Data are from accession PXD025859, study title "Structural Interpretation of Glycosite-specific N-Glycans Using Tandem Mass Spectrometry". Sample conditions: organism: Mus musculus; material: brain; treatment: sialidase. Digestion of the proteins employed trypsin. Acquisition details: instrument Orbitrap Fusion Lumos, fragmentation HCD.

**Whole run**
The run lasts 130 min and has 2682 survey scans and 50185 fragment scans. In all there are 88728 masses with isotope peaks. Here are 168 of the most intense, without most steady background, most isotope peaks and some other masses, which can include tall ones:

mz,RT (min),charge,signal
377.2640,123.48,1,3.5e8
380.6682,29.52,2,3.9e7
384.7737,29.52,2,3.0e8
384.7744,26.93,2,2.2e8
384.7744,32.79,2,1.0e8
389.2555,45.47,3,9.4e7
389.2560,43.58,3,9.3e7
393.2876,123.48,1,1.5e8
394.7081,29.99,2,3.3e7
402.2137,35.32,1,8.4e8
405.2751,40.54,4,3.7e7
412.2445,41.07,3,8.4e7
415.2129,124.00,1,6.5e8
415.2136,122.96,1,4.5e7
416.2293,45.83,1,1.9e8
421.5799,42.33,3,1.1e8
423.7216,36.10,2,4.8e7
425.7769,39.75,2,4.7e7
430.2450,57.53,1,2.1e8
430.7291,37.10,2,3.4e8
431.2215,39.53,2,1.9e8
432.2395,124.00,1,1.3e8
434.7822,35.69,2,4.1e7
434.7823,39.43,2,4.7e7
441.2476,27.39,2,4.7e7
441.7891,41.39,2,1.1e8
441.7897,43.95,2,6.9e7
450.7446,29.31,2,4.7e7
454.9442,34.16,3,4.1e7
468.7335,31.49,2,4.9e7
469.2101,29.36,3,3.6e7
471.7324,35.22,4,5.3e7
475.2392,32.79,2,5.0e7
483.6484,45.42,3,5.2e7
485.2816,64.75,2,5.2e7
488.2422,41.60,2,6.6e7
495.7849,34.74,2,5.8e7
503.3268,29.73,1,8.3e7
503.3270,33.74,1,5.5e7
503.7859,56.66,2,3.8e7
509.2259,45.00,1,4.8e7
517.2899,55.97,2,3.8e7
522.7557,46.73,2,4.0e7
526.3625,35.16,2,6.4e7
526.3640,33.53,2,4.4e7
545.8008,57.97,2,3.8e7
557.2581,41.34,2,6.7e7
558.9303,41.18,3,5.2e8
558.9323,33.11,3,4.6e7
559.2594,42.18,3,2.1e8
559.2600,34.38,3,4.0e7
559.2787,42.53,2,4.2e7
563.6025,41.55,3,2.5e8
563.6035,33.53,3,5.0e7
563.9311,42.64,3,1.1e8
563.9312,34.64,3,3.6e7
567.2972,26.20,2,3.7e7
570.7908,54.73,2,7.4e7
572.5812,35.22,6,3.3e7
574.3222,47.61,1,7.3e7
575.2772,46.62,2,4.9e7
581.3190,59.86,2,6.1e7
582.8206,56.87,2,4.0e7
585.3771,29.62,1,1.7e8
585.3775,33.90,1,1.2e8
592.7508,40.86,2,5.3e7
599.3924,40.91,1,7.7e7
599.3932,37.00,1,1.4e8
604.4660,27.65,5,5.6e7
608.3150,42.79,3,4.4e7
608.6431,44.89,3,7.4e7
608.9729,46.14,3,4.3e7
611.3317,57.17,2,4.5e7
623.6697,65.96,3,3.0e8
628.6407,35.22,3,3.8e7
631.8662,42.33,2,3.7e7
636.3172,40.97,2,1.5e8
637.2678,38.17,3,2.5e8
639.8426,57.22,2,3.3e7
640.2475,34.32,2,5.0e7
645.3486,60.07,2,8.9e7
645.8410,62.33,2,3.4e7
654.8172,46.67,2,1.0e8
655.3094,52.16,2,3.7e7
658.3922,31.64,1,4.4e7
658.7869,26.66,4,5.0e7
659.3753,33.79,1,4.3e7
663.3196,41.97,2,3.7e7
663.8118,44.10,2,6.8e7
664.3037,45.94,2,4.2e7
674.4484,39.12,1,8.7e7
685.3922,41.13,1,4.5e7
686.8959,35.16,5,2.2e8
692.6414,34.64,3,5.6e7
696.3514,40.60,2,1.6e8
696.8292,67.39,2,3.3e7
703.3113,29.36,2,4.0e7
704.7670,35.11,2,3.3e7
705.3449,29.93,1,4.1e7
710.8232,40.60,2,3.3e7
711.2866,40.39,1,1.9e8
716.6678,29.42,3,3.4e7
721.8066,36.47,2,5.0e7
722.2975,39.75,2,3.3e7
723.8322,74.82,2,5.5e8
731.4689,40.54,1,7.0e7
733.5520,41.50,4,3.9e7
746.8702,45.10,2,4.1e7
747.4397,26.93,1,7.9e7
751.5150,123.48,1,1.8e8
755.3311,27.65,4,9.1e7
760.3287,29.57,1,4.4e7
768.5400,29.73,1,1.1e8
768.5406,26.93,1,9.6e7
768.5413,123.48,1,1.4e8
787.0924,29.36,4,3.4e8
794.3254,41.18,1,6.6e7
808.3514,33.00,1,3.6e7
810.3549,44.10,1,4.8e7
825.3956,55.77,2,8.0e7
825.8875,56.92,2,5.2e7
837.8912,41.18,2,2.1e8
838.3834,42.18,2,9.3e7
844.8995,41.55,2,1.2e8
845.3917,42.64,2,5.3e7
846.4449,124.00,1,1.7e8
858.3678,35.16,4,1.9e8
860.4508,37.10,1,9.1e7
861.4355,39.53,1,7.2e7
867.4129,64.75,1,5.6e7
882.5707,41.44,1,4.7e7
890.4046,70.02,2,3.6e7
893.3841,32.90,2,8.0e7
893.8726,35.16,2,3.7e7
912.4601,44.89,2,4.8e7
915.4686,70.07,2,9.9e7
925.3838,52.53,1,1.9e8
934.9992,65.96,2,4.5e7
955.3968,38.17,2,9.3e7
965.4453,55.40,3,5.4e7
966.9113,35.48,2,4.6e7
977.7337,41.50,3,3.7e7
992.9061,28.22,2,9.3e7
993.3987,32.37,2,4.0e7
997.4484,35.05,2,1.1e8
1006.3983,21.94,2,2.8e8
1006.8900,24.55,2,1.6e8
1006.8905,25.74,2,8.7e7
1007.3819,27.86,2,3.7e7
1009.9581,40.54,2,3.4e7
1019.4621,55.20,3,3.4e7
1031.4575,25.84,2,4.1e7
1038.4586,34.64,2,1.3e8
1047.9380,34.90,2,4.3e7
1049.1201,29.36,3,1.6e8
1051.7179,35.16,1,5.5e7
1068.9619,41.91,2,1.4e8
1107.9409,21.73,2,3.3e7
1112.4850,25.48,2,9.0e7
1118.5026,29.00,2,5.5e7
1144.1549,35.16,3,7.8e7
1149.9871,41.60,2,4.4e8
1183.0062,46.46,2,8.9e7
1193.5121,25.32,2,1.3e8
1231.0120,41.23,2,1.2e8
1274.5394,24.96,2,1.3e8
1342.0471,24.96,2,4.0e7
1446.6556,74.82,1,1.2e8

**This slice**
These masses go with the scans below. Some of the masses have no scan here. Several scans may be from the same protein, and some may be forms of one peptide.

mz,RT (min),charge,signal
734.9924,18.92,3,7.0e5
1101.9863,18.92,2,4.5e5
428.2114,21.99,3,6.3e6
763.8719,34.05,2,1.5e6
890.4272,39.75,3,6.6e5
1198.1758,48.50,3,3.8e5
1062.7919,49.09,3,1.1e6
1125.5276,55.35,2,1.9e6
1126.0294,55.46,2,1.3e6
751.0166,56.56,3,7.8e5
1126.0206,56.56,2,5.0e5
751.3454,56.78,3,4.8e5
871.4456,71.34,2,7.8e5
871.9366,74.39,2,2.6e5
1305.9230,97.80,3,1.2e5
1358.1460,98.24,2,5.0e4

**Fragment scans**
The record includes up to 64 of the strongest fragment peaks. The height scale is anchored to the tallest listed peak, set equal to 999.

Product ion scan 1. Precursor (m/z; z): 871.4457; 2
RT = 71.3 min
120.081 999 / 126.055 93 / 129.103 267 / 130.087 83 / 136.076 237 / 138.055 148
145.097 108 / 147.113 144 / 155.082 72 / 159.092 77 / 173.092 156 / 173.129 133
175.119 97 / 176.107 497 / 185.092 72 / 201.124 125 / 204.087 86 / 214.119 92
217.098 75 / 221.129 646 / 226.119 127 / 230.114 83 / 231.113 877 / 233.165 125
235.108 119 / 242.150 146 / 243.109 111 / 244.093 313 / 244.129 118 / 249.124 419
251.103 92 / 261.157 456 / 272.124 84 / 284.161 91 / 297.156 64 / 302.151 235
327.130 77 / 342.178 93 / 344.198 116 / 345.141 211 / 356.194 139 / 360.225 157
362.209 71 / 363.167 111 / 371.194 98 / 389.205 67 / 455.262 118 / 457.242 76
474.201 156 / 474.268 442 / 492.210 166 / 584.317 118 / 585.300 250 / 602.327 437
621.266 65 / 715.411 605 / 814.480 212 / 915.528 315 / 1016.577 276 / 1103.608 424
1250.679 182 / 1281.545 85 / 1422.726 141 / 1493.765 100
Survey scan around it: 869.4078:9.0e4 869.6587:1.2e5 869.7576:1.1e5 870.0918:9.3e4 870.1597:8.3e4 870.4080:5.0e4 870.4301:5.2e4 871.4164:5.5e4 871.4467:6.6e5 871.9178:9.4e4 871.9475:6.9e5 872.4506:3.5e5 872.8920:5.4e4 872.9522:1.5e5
Peak assignments: 120.081: immonium F, 231.113: b2-H2O, 221.129: a2, 715.411: y6, 261.157: y2, 474.268: y4, 602.327: y5, 1103.608: y10, 249.124: b2, 915.528: y8, 244.093: AGD internal, 1016.577: y9, 129.103: y1-H2O, 585.300: y5-NH3, 302.151: b3-H2O, 814.480: y7, 345.141: TAGD internal, 1250.679: y11, 492.210: b5, 360.225: y3, 173.092: TA internal, 474.201: b5-H2O, 242.150: IQ internal, 147.113: y1, 1422.726: y13, 356.194: IQN internal, 173.129: TV-CO internal, 201.124: TV internal, 235.108: FS internal, 244.129: y2-NH3, 455.262: VIQN internal, 243.109: QN internal, 145.097: TA-CO internal, 1493.765: y14, 342.178: QNV internal, 214.119: NV internal, 230.114: TAG internal, 130.087: y1-NH3, 457.242: y4-NH3, 217.098: FS-H2O internal, 155.082: TA-H2O internal, 389.205: STTV internal, 621.266: b6-H2O
Leading candidate: FTAGDFSTTVIQNVNK (99%)
Source protein: V-type proton ATPase subunit D (Atp6v1d, P57746)

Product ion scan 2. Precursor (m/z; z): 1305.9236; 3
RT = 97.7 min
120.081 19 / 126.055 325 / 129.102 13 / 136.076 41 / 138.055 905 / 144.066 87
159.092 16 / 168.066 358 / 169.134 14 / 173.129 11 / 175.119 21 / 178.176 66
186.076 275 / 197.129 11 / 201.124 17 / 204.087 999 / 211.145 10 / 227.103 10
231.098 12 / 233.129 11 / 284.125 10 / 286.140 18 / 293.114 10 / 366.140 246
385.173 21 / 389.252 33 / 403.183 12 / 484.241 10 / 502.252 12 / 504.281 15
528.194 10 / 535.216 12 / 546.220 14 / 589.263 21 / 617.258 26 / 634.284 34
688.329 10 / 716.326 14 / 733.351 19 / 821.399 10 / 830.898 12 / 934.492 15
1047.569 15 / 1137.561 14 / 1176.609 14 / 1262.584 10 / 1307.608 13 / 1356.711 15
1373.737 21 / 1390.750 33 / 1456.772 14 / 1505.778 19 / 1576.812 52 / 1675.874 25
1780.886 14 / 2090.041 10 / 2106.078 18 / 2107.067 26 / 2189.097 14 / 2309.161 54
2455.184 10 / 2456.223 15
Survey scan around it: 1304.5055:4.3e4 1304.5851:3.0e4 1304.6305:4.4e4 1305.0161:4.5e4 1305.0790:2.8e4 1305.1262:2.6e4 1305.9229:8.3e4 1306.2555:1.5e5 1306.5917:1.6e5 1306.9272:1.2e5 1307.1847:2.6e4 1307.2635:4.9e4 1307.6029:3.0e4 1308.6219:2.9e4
Peak assignments: 204.087: HexNAc oxonium, 138.055: HexNAc fragment oxonium, 168.066: HexNAc-2H2O oxonium, 186.076: HexNAc-H2O oxonium, 366.140: HexHexNAc oxonium, 144.066: HexNAc fragment oxonium, 2309.161: Y1, 136.076: immonium Y, 634.284: b6, 389.252: y3, 617.258: b6-NH3, 2107.067: Y0 iso1, 1373.737: y12, 175.119: y1, 733.351: b7, 286.140: b3, 2106.078: Y0, 504.281: y4, 1356.711: y12-NH3, 716.326: b7-NH3, 546.220: b5-NH3, 129.102: a2, 1262.584: b12, 293.114: EY internal, 528.194: Hex2HexNAc oxonium
Leading candidate: VGEYNAVADTLEIIN(+1809.67)DTIR (90%)
Source protein: Gamma-aminobutyric acid type B receptor subunit 2 (Gabbr2, Q80T41)

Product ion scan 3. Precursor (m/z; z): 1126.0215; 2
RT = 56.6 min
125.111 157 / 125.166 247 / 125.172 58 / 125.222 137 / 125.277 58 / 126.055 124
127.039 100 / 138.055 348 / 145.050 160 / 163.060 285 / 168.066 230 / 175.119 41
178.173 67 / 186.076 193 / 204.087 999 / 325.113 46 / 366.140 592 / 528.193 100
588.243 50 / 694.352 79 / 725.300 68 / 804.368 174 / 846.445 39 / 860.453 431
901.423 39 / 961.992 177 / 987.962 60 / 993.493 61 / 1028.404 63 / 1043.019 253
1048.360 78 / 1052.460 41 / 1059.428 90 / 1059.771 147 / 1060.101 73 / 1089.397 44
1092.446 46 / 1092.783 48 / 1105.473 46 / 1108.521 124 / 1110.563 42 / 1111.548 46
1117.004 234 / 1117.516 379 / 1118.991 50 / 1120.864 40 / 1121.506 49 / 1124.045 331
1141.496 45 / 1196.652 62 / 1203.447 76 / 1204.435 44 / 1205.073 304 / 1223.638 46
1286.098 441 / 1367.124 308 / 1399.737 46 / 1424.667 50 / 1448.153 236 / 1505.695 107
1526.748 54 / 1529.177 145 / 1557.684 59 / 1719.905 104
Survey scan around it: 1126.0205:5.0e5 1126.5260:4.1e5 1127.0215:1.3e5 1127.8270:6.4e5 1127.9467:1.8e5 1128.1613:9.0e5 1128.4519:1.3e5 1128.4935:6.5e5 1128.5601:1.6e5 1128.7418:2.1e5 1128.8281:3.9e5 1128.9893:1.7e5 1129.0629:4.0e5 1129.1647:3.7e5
Peak assignments: 1117.516: prec-NH3++, 1117.004: prec-H2O++, 694.352: y5, 725.300: b6, 1028.404: b9, 987.962: y17++, 1557.684: b14, 1526.748: y13, 588.243: b5, 1223.638: y10, 1141.496: b10, 175.119: y1
Leading candidate: FQ(+0.98)SSHHSTDITSLDQYVER (85%)
Source protein: Endoplasmin (Hsp90b1, P08113)

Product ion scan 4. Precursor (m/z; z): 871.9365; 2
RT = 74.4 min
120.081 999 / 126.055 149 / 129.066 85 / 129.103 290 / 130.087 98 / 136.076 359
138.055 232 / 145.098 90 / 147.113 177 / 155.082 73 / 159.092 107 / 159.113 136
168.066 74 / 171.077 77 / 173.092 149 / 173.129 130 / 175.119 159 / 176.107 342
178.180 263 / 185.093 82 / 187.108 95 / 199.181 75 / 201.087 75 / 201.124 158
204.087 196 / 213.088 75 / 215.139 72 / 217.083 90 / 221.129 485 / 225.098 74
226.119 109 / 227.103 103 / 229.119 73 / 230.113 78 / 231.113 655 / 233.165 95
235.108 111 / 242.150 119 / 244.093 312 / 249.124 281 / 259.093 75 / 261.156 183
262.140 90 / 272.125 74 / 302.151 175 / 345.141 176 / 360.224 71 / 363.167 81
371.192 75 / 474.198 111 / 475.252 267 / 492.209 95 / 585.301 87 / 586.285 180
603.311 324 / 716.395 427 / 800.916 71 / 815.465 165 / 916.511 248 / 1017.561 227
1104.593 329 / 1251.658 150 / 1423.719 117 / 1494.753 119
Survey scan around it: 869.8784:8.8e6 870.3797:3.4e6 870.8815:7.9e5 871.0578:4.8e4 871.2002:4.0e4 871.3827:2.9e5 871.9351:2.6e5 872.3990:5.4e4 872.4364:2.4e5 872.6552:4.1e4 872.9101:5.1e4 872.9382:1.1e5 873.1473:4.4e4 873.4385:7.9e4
Compared with scan 1, this peptide measures about 0.98 Da heavier. The peaks in common include scan 1's b2, b5, y1, y2 and y3. Moved by the same mass: that scan's y4 to 475.252, y5 to 603.311, y6 to 716.395, y7 to 815.465, y8 to 916.511.
Peak assignments: 120.081: immonium F, 231.113: b2-H2O, 221.129: a2, 716.395: y6, 1104.593: y10, 603.311: y5, 244.093: QN(+0.98) internal, 129.103: y1-H2O, 249.124: b2, 475.252: y4, 916.511: y8, 1017.561: y9, 261.156: y2, 586.285: y5-NH3, 147.113: y1, 345.141: TAGD internal, 302.151: b3-H2O, 815.465: y7, 201.124: TV internal, 1251.658: y11, 173.092: TA internal, 173.129: TV-CO internal, 242.150: IQ internal, 1494.753: y14, 1423.719: y13, 235.108: FS internal, 474.198: b5-H2O, 130.087: y1-NH3, 492.209: b5, 145.098: TA-CO internal, 129.066: AG internal, 230.113: TAG internal, 155.082: TA-H2O internal, 360.224: y3
Leading candidate: FTAGDFSTTVIQN(+0.98)VNK (90%) / FTAGDFSTTVIQNVN(+0.98)K (5%)
Positional isomers that this scan does not fully resolve.
Source protein: V-type proton ATPase subunit D (Atp6v1d, P57746)

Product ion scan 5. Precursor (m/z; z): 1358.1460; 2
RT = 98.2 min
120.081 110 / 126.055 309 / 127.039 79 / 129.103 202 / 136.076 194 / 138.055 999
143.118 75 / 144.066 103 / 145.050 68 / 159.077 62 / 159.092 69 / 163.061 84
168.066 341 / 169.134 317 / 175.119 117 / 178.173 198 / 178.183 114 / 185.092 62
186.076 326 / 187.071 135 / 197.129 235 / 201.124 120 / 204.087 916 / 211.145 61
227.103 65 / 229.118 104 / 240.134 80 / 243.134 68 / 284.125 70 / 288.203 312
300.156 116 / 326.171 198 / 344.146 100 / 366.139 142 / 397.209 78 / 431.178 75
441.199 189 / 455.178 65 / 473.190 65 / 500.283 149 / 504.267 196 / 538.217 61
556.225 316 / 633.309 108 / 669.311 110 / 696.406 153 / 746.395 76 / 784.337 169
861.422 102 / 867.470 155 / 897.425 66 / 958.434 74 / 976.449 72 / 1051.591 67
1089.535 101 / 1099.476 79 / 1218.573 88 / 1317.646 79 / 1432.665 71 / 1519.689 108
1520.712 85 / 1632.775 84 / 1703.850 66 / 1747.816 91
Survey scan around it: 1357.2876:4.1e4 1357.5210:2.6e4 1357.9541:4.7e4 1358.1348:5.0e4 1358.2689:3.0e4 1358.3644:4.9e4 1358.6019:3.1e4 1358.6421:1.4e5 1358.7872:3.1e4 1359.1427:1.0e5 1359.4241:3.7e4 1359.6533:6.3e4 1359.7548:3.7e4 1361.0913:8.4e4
Peak assignments: 504.267: y4, 187.071: b2, 300.156: b3, 633.309: y5, 861.422: y7, 1089.535: y9, 1747.816: y15, 1218.573: y10, 1632.775: y14, 1317.646: y11, 397.209: b4, 746.395: y6, 958.434: y8-H2O, 976.449: y8, 1432.665: y12, 243.134: y2-H2O, 159.077: a2
Leading candidate: GELPVEDDIDLSDVELDDLEKDEL (99%)
Source protein: Protein disulfide-isomerase A6 (Pdia6, Q922R8)

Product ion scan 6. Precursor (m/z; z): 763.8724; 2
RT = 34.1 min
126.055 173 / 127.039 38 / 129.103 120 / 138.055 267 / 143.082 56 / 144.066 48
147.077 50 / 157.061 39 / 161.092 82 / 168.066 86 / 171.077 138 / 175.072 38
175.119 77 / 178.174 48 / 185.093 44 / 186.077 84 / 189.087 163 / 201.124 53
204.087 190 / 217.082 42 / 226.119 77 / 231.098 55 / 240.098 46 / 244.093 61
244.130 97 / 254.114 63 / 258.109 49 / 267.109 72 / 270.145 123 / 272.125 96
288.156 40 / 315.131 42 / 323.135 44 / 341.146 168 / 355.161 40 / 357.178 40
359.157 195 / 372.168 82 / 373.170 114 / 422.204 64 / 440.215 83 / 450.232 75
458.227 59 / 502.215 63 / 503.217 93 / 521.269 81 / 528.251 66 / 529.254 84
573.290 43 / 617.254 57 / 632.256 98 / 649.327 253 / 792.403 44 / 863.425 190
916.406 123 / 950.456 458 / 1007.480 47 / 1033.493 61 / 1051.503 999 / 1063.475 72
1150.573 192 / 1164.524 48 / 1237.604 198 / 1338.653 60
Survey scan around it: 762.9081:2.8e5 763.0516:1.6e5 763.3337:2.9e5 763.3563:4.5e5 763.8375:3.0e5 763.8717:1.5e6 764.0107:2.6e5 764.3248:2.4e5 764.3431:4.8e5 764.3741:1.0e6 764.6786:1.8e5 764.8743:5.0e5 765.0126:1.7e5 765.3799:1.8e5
Peak assignments: 1051.503: y10, 950.456: y9, 649.327: y6, 1237.604: y12, 359.157: b4-H2O, 1150.573: y11, 863.425: y8, 189.087: b2, 171.077: b2-H2O, 270.145: TSV-H2O internal, 272.125: b3-H2O, 161.092: a2, 521.269: y5, 175.119: y1, 450.232: y4, 1033.493: y10-H2O, 244.093: N(+0.98)Q internal, 1338.653: y13, 458.227: b5-H2O, 201.124: VT internal, 315.131: N(+0.98)QA internal, 288.156: TSV internal
Leading candidate: TSTSVTSVN(+0.98)QASTSR (95%)
Source protein: Gamma-aminobutyric acid type B receptor subunit 2 (Gabbr2, Q80T41)

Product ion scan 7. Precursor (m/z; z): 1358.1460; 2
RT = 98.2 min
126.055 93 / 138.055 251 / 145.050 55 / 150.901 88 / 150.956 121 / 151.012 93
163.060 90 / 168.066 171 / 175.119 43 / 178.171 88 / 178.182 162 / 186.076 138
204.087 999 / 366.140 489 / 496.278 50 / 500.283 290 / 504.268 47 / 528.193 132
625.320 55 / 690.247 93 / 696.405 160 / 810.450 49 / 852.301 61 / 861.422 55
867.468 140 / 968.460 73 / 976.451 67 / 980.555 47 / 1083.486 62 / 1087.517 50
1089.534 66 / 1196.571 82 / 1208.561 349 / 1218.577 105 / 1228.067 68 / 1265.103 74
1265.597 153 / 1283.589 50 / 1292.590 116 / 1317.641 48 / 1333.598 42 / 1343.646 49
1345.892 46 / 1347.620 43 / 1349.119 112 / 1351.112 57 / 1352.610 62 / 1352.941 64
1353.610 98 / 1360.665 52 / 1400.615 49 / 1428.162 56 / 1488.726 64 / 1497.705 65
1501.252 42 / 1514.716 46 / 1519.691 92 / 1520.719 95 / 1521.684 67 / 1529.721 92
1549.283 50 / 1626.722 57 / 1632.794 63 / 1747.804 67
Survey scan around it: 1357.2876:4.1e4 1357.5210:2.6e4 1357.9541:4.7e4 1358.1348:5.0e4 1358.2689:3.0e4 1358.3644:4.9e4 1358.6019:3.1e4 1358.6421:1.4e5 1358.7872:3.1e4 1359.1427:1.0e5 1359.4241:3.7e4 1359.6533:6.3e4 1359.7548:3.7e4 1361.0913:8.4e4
The same precursor as scan 5 and at about the same time. Recurring here: that scan's y4, y7, y8, y9, y10, y11, y14 and y15.
Peak assignments: 1208.561: y21++, 1265.597: b12-H2O, 1292.590: b23++, 1218.577: y10, 1519.691: y13, 1196.571: b11, 1265.103: y22++, 968.460: b9, 1228.067: b22++, 976.451: y8, 1747.804: y15, 1089.534: y9, 1497.705: b14, 1632.794: y14, 1083.486: b10, 625.320: b6, 861.422: y7, 496.278: b5, 1317.641: y11, 504.268: y4
Leading candidate: GELPVEDDIDLSDVELDDLEKDEL (99%)
Source protein: Protein disulfide-isomerase A6 (Pdia6, Q922R8)

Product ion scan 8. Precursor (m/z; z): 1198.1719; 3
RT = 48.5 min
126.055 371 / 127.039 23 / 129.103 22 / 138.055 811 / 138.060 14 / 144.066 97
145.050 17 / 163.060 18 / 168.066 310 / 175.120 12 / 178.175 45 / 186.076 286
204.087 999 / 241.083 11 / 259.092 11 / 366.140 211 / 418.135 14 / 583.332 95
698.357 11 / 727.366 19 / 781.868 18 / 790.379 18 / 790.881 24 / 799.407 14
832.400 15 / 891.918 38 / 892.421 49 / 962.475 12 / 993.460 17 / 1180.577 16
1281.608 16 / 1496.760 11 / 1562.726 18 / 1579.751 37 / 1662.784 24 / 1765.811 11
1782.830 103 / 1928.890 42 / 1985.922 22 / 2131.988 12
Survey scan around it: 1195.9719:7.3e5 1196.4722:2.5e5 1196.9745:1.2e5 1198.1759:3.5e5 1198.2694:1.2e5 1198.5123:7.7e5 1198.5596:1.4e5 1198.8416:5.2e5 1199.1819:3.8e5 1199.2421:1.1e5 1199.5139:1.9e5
Peak assignments: 204.087: HexNAc oxonium, 138.055: HexNAc fragment oxonium, 168.066: HexNAc-2H2O oxonium, 186.076: HexNAc-H2O oxonium, 366.140: HexHexNAc oxonium, 1782.830: Y1, 144.066: HexNAc fragment oxonium, 583.332: y5, 892.421: Y1++ iso1, 1928.890: Y1+Fuc, 891.918: Y1++, 1579.751: Y0, 790.881: Y0++ iso1, 1985.922: Y2, 790.379: Y0++, 993.460: Y2++, 799.407: y7, 175.120: y1, 962.475: y8, 2131.988: Y2+Fuc, 698.357: y6
Leading candidate: IQDFN(+2012.75)YTDHTLGR (90%)
Source protein: Gamma-aminobutyric acid type B receptor subunit 2 (Gabbr2, Q80T41)

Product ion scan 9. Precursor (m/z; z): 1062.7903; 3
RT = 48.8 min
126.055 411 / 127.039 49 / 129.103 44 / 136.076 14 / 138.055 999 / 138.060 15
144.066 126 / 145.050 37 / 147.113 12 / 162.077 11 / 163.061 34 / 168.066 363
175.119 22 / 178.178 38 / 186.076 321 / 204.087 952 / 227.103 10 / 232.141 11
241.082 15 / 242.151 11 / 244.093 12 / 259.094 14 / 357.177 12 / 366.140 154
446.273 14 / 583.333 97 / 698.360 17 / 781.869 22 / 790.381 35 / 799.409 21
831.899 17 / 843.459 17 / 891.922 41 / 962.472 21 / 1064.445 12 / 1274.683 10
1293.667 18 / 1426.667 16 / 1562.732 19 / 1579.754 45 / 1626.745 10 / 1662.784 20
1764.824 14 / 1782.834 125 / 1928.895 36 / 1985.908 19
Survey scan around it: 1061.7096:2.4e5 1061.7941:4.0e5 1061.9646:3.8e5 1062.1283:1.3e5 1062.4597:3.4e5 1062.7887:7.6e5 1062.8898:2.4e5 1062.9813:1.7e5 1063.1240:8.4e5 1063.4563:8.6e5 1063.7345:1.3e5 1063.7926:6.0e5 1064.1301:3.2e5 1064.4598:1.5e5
Peak assignments: 138.055: HexNAc fragment oxonium, 204.087: HexNAc oxonium, 168.066: HexNAc-2H2O oxonium, 186.076: HexNAc-H2O oxonium, 366.140: HexHexNAc oxonium, 144.066: HexNAc fragment oxonium, 1782.834: Y1, 583.333: y5, 1579.754: Y0, 891.922: Y1++, 1928.895: Y1+Fuc, 790.381: Y0++, 175.119: y1, 962.472: y8, 799.409: y7, 1985.908: Y2, 698.360: y6, 446.273: y4, 136.076: immonium Y, 244.093: QD internal, 357.177: b3, 232.141: y2, 242.151: b2
Leading candidate: IQDFN(+1606.59)YTDHTLGR (90%)
Source protein: Gamma-aminobutyric acid type B receptor subunit 2 (Gabbr2, Q80T41)

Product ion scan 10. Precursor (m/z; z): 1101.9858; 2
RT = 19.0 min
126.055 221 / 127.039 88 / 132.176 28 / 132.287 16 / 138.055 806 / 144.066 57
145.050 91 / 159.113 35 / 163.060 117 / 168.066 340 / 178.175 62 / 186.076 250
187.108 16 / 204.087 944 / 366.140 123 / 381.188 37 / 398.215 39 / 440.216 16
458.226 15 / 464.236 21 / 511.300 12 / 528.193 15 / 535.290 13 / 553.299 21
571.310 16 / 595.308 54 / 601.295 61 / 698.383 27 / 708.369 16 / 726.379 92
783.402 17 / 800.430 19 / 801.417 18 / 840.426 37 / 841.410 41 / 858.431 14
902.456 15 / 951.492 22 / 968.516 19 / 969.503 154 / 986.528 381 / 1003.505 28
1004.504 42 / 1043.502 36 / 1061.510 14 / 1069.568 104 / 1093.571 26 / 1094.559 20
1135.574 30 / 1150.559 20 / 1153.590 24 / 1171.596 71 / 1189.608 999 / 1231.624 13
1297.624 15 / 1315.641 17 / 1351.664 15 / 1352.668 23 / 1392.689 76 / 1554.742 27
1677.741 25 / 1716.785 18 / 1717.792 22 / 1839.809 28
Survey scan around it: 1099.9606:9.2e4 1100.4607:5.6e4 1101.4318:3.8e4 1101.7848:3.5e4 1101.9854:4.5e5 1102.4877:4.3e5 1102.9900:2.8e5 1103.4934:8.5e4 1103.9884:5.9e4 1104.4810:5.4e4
Peak assignments: 1189.608: Y1, 204.087: HexNAc oxonium, 138.055: HexNAc fragment oxonium, 986.528: Y0, 168.066: HexNAc-2H2O oxonium, 186.076: HexNAc-H2O oxonium, 366.140: HexHexNAc oxonium, 726.379: b7, 1392.689: Y2, 144.066: HexNAc fragment oxonium, 595.308: Y1++, 398.215: y3, 840.426: b8, 381.188: y3-NH3, 159.113: a2, 698.383: a7, 1554.742: Y3, 1717.792: Y4 iso1, 800.430: y7, 1716.785: Y4, 783.402: y7-NH3, 708.369: b7-H2O, 187.108: b2, 571.310: b6-H2O, 528.193: Hex2HexNAc oxonium, 458.226: b5-H2O, 511.300: y4
Leading candidate: SVTTSLHN(+1216.42)K (90%)
Source protein: Sortilin-related receptor (Sorl1, O88307)

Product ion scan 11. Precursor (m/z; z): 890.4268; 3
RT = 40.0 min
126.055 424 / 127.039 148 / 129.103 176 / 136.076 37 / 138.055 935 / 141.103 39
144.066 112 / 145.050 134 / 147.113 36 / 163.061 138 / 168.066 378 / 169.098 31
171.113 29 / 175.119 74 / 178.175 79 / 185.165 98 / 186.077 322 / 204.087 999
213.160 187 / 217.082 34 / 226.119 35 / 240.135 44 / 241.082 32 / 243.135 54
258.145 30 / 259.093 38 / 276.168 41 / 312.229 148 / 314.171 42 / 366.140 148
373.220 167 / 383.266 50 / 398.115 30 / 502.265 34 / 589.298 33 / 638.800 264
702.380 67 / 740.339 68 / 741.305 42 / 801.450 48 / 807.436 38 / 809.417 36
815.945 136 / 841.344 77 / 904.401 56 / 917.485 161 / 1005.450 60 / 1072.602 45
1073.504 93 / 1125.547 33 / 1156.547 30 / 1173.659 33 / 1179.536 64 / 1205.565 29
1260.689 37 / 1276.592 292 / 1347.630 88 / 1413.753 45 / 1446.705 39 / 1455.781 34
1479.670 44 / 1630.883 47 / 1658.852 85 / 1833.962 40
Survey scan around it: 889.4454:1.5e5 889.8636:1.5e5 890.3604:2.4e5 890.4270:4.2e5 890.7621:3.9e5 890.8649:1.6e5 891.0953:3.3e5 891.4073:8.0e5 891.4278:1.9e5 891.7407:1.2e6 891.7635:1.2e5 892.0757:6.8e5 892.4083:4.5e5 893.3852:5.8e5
Peak assignments: 204.087: HexNAc oxonium, 138.055: HexNAc fragment oxonium, 168.066: HexNAc-2H2O oxonium, 186.077: HexNAc-H2O oxonium, 213.160: LV internal, 373.220: y3, 917.485: Y1++, 366.140: HexHexNAc oxonium, 815.945: Y0++, 144.066: HexNAc fragment oxonium, 185.165: LV-CO internal, 175.119: y1, 702.380: y6, 801.450: y7, 1630.883: Y0, 1072.602: y10, 240.135: b3-NH3, 276.168: y2, 1833.962: Y1, 1260.689: y12, 217.082: TD internal, 589.298: y5, 1173.659: y11, 169.098: b2-NH3
Leading candidate: GKANSTGTLVITDPTR, glycosylated (about 1038 Da of glycan, composition uncertain) (90%)
Source protein: Contactin-1 (CNTN1, Q12860, Homo sapiens)

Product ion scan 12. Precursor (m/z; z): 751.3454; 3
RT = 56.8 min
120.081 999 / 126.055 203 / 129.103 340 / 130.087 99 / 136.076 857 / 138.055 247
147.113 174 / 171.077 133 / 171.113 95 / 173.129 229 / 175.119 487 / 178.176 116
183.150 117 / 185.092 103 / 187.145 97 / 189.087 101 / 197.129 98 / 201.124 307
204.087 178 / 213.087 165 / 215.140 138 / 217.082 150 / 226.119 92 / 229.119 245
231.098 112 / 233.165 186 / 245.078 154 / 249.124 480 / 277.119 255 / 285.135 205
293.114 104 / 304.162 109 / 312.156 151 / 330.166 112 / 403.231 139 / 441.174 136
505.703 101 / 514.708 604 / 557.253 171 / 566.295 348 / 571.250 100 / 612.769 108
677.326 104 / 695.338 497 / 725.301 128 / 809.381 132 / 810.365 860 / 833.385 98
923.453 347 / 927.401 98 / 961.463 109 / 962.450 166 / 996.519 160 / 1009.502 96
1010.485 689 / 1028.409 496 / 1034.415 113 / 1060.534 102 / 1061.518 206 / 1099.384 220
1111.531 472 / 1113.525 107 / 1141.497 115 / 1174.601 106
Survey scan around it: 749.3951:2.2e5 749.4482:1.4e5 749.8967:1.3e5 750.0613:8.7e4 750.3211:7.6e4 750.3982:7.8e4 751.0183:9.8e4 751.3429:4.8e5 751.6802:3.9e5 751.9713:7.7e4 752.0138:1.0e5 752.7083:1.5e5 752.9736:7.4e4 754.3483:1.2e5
Compared with scan 3, the neutral mass is about 0.99 Da heavier. The peaks in common include that scan's b6, b9, b10 and y1. Shifted by that mass: that scan's y5 to 695.338.
Peak assignments: 120.081: immonium F, 810.365: y6, 136.076: immonium Y, 1010.485: y8, 514.708: b9++, 695.338: y5, 1028.409: b9, 175.119: y1, 249.124: a2, 1111.531: y9, 566.295: y4, 923.453: y7, 201.124: SL internal, 277.119: b2, 229.119: DI internal, 173.129: SL-CO internal, 245.078: DQ(+0.98) internal, 312.156: TDI-H2O internal, 217.082: Q(+0.98)S internal, 403.231: y3, 215.140: IT internal, 441.174: Q(+0.98)SSH internal, 171.077: ST-H2O internal, 725.301: b6, 1141.497: b10, 330.166: TDI internal, 304.162: y2, 612.769: b11-H2O++, 677.326: y5-H2O, 293.114: Q(+0.98)Y internal, 189.087: ST internal, 505.703: b9-H2O++, 571.250: b10++, 197.129: IT-H2O internal, 187.145: IT-CO internal
Leading candidate: FQ(+0.98)SSHHSTDITSLDQ(+0.98)YVER (98%)
Source protein: Endoplasmin (Hsp90b1, P08113)

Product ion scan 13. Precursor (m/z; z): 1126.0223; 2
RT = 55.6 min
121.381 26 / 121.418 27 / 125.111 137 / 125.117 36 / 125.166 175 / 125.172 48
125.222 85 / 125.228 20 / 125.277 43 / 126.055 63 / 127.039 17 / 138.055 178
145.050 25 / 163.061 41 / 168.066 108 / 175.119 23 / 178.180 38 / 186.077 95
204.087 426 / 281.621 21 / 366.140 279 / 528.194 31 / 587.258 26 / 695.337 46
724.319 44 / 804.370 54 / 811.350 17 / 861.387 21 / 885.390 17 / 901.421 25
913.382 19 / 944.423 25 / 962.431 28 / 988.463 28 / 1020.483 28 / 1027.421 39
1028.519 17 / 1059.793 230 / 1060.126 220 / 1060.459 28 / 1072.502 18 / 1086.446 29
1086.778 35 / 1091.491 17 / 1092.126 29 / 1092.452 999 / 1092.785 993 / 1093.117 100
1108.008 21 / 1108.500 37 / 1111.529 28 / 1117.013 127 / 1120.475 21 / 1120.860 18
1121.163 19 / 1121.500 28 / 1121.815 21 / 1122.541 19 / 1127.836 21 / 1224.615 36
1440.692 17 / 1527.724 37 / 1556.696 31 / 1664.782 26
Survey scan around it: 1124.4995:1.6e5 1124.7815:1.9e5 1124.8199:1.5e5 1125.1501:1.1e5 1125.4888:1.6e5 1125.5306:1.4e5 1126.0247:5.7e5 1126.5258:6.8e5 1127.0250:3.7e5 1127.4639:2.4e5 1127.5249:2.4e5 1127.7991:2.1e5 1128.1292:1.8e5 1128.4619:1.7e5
Relative to scan 12, the neutral mass is about 0.98 Da lighter. Recurring here: scan 12's y1, y5 and y9. Shifted by that mass: that scan's b6 to 724.319, b9 to 1027.421.
Peak assignments: 1117.013: prec-H2O++, 695.337: y5, 724.319: b6, 1027.421: b9, 1527.724: y13, 1224.615: y10, 1556.696: b14, 1111.529: y9, 988.463: y17++, 1664.782: y14, 587.258: b5, 901.421: y15++, 175.119: y1, 1440.692: y12, 811.350: b7
Leading candidate: FQSSHHSTDITSLDQ(+0.98)YVER (85%)
Source protein: Endoplasmin (Hsp90b1, P08113)

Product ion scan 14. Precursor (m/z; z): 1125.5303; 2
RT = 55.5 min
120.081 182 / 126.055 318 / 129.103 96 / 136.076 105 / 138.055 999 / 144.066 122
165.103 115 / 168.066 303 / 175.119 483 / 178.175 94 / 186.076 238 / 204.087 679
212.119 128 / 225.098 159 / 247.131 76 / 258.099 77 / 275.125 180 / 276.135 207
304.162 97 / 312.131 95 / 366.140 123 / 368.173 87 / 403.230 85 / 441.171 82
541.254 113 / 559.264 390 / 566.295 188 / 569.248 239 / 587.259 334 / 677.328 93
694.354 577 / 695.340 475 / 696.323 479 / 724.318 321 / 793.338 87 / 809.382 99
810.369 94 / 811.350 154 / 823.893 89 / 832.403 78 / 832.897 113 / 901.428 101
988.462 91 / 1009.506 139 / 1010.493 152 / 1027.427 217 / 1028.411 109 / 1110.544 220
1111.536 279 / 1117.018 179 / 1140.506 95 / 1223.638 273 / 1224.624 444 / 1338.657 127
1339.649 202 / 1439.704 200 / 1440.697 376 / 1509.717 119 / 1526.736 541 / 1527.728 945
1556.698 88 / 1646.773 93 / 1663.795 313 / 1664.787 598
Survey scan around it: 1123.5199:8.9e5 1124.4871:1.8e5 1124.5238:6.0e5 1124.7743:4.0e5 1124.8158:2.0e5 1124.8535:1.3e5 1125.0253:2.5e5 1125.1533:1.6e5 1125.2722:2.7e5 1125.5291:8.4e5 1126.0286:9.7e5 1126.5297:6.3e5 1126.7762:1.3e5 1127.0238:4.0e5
Compared with scan 3, this peptide measures about 0.98 Da lighter. Recurring here: that scan's y1, y5, y10 and y13. Shifted by that mass: scan 3's b5 to 587.259, b6 to 724.318, b9 to 1027.427, b10 to 1140.506, b14 to 1556.698.
Peak assignments: 1527.728: y13 iso1, 1664.787: y14 iso1, 694.354: y5, 1526.736: y13, 175.119: y1, 696.323: a6, 559.264: a5, 587.259: b5, 724.318: b6, 1663.795: y14, 1223.638: y10, 569.248: b5-H2O, 1110.544: y9, 1027.427: b9, 276.135: b2, 1339.649: y11 iso1, 1439.704: y12, 566.295: y4, 120.081: immonium F, 275.125: HH internal, 1117.018: prec-NH3++, 225.098: SH internal, 811.350: b7, 1009.506: y8, 1338.657: y11, 1509.717: y13-NH3, 832.897: y14++ iso1, 136.076: immonium Y, 809.382: y6, 304.162: y2, 312.131: SSH internal, 1140.506: b10, 1646.773: y14-NH3, 677.328: y5-NH3, 823.893: y14-NH3++, 1556.698: b14, 793.338: b7-H2O, 403.230: y3, 441.171: HSTD internal, 832.403: y14++, 247.131: HH-CO internal
Leading candidate: FQSSHHSTDITSLDQYVER (99%)
Source protein: Endoplasmin (Hsp90b1, P08113)

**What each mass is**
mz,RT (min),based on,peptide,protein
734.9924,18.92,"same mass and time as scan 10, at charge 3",SVTTSLHN(+1216.42)K,Sorl1
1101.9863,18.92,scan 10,SVTTSLHN(+1216.42)K,Sorl1
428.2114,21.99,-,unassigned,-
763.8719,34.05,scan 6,TSTSVTSVN(+0.98)QASTSR,Gabbr2
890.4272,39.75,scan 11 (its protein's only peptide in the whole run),"GKANSTGTLVITDPTR with an N-glycan of about 1038 Da, composition not settled",CNTN1 (rests on one peptide)
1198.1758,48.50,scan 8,IQDFN(+2012.75)YTDHTLGR,Gabbr2
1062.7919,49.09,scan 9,IQDFN(+1606.59)YTDHTLGR,Gabbr2
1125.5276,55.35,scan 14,FQSSHHSTDITSLDQYVER,Hsp90b1
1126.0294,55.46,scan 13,FQSSHHSTDITSLDQ(+0.98)YVER,Hsp90b1
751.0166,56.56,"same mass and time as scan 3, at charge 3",FQ(+0.98)SSHHSTDITSLDQYVER,Hsp90b1
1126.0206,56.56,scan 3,FQ(+0.98)SSHHSTDITSLDQYVER,Hsp90b1
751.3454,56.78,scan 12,FQ(+0.98)SSHHSTDITSLDQ(+0.98)YVER,Hsp90b1
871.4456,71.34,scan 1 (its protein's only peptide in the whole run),FTAGDFSTTVIQNVNK,Atp6v1d (rests on one peptide)
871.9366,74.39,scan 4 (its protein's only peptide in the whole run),FTAGDFSTTVIQN(+0.98)VNK (site uncertain),Atp6v1d (rests on one peptide)
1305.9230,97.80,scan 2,VGEYNAVADTLEIIN(+1809.67)DTIR,Gabbr2
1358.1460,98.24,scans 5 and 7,GELPVEDDIDLSDVELDDLEKDEL,Pdia6

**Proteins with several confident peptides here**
- Scans 2, 6, 8 and 9: 3 peptides of Gamma-aminobutyric acid type B receptor subunit 2 (Gabbr2, Q80T41). These scans cover residues 384-396, 438-456 and 772-786 of its 940 residues.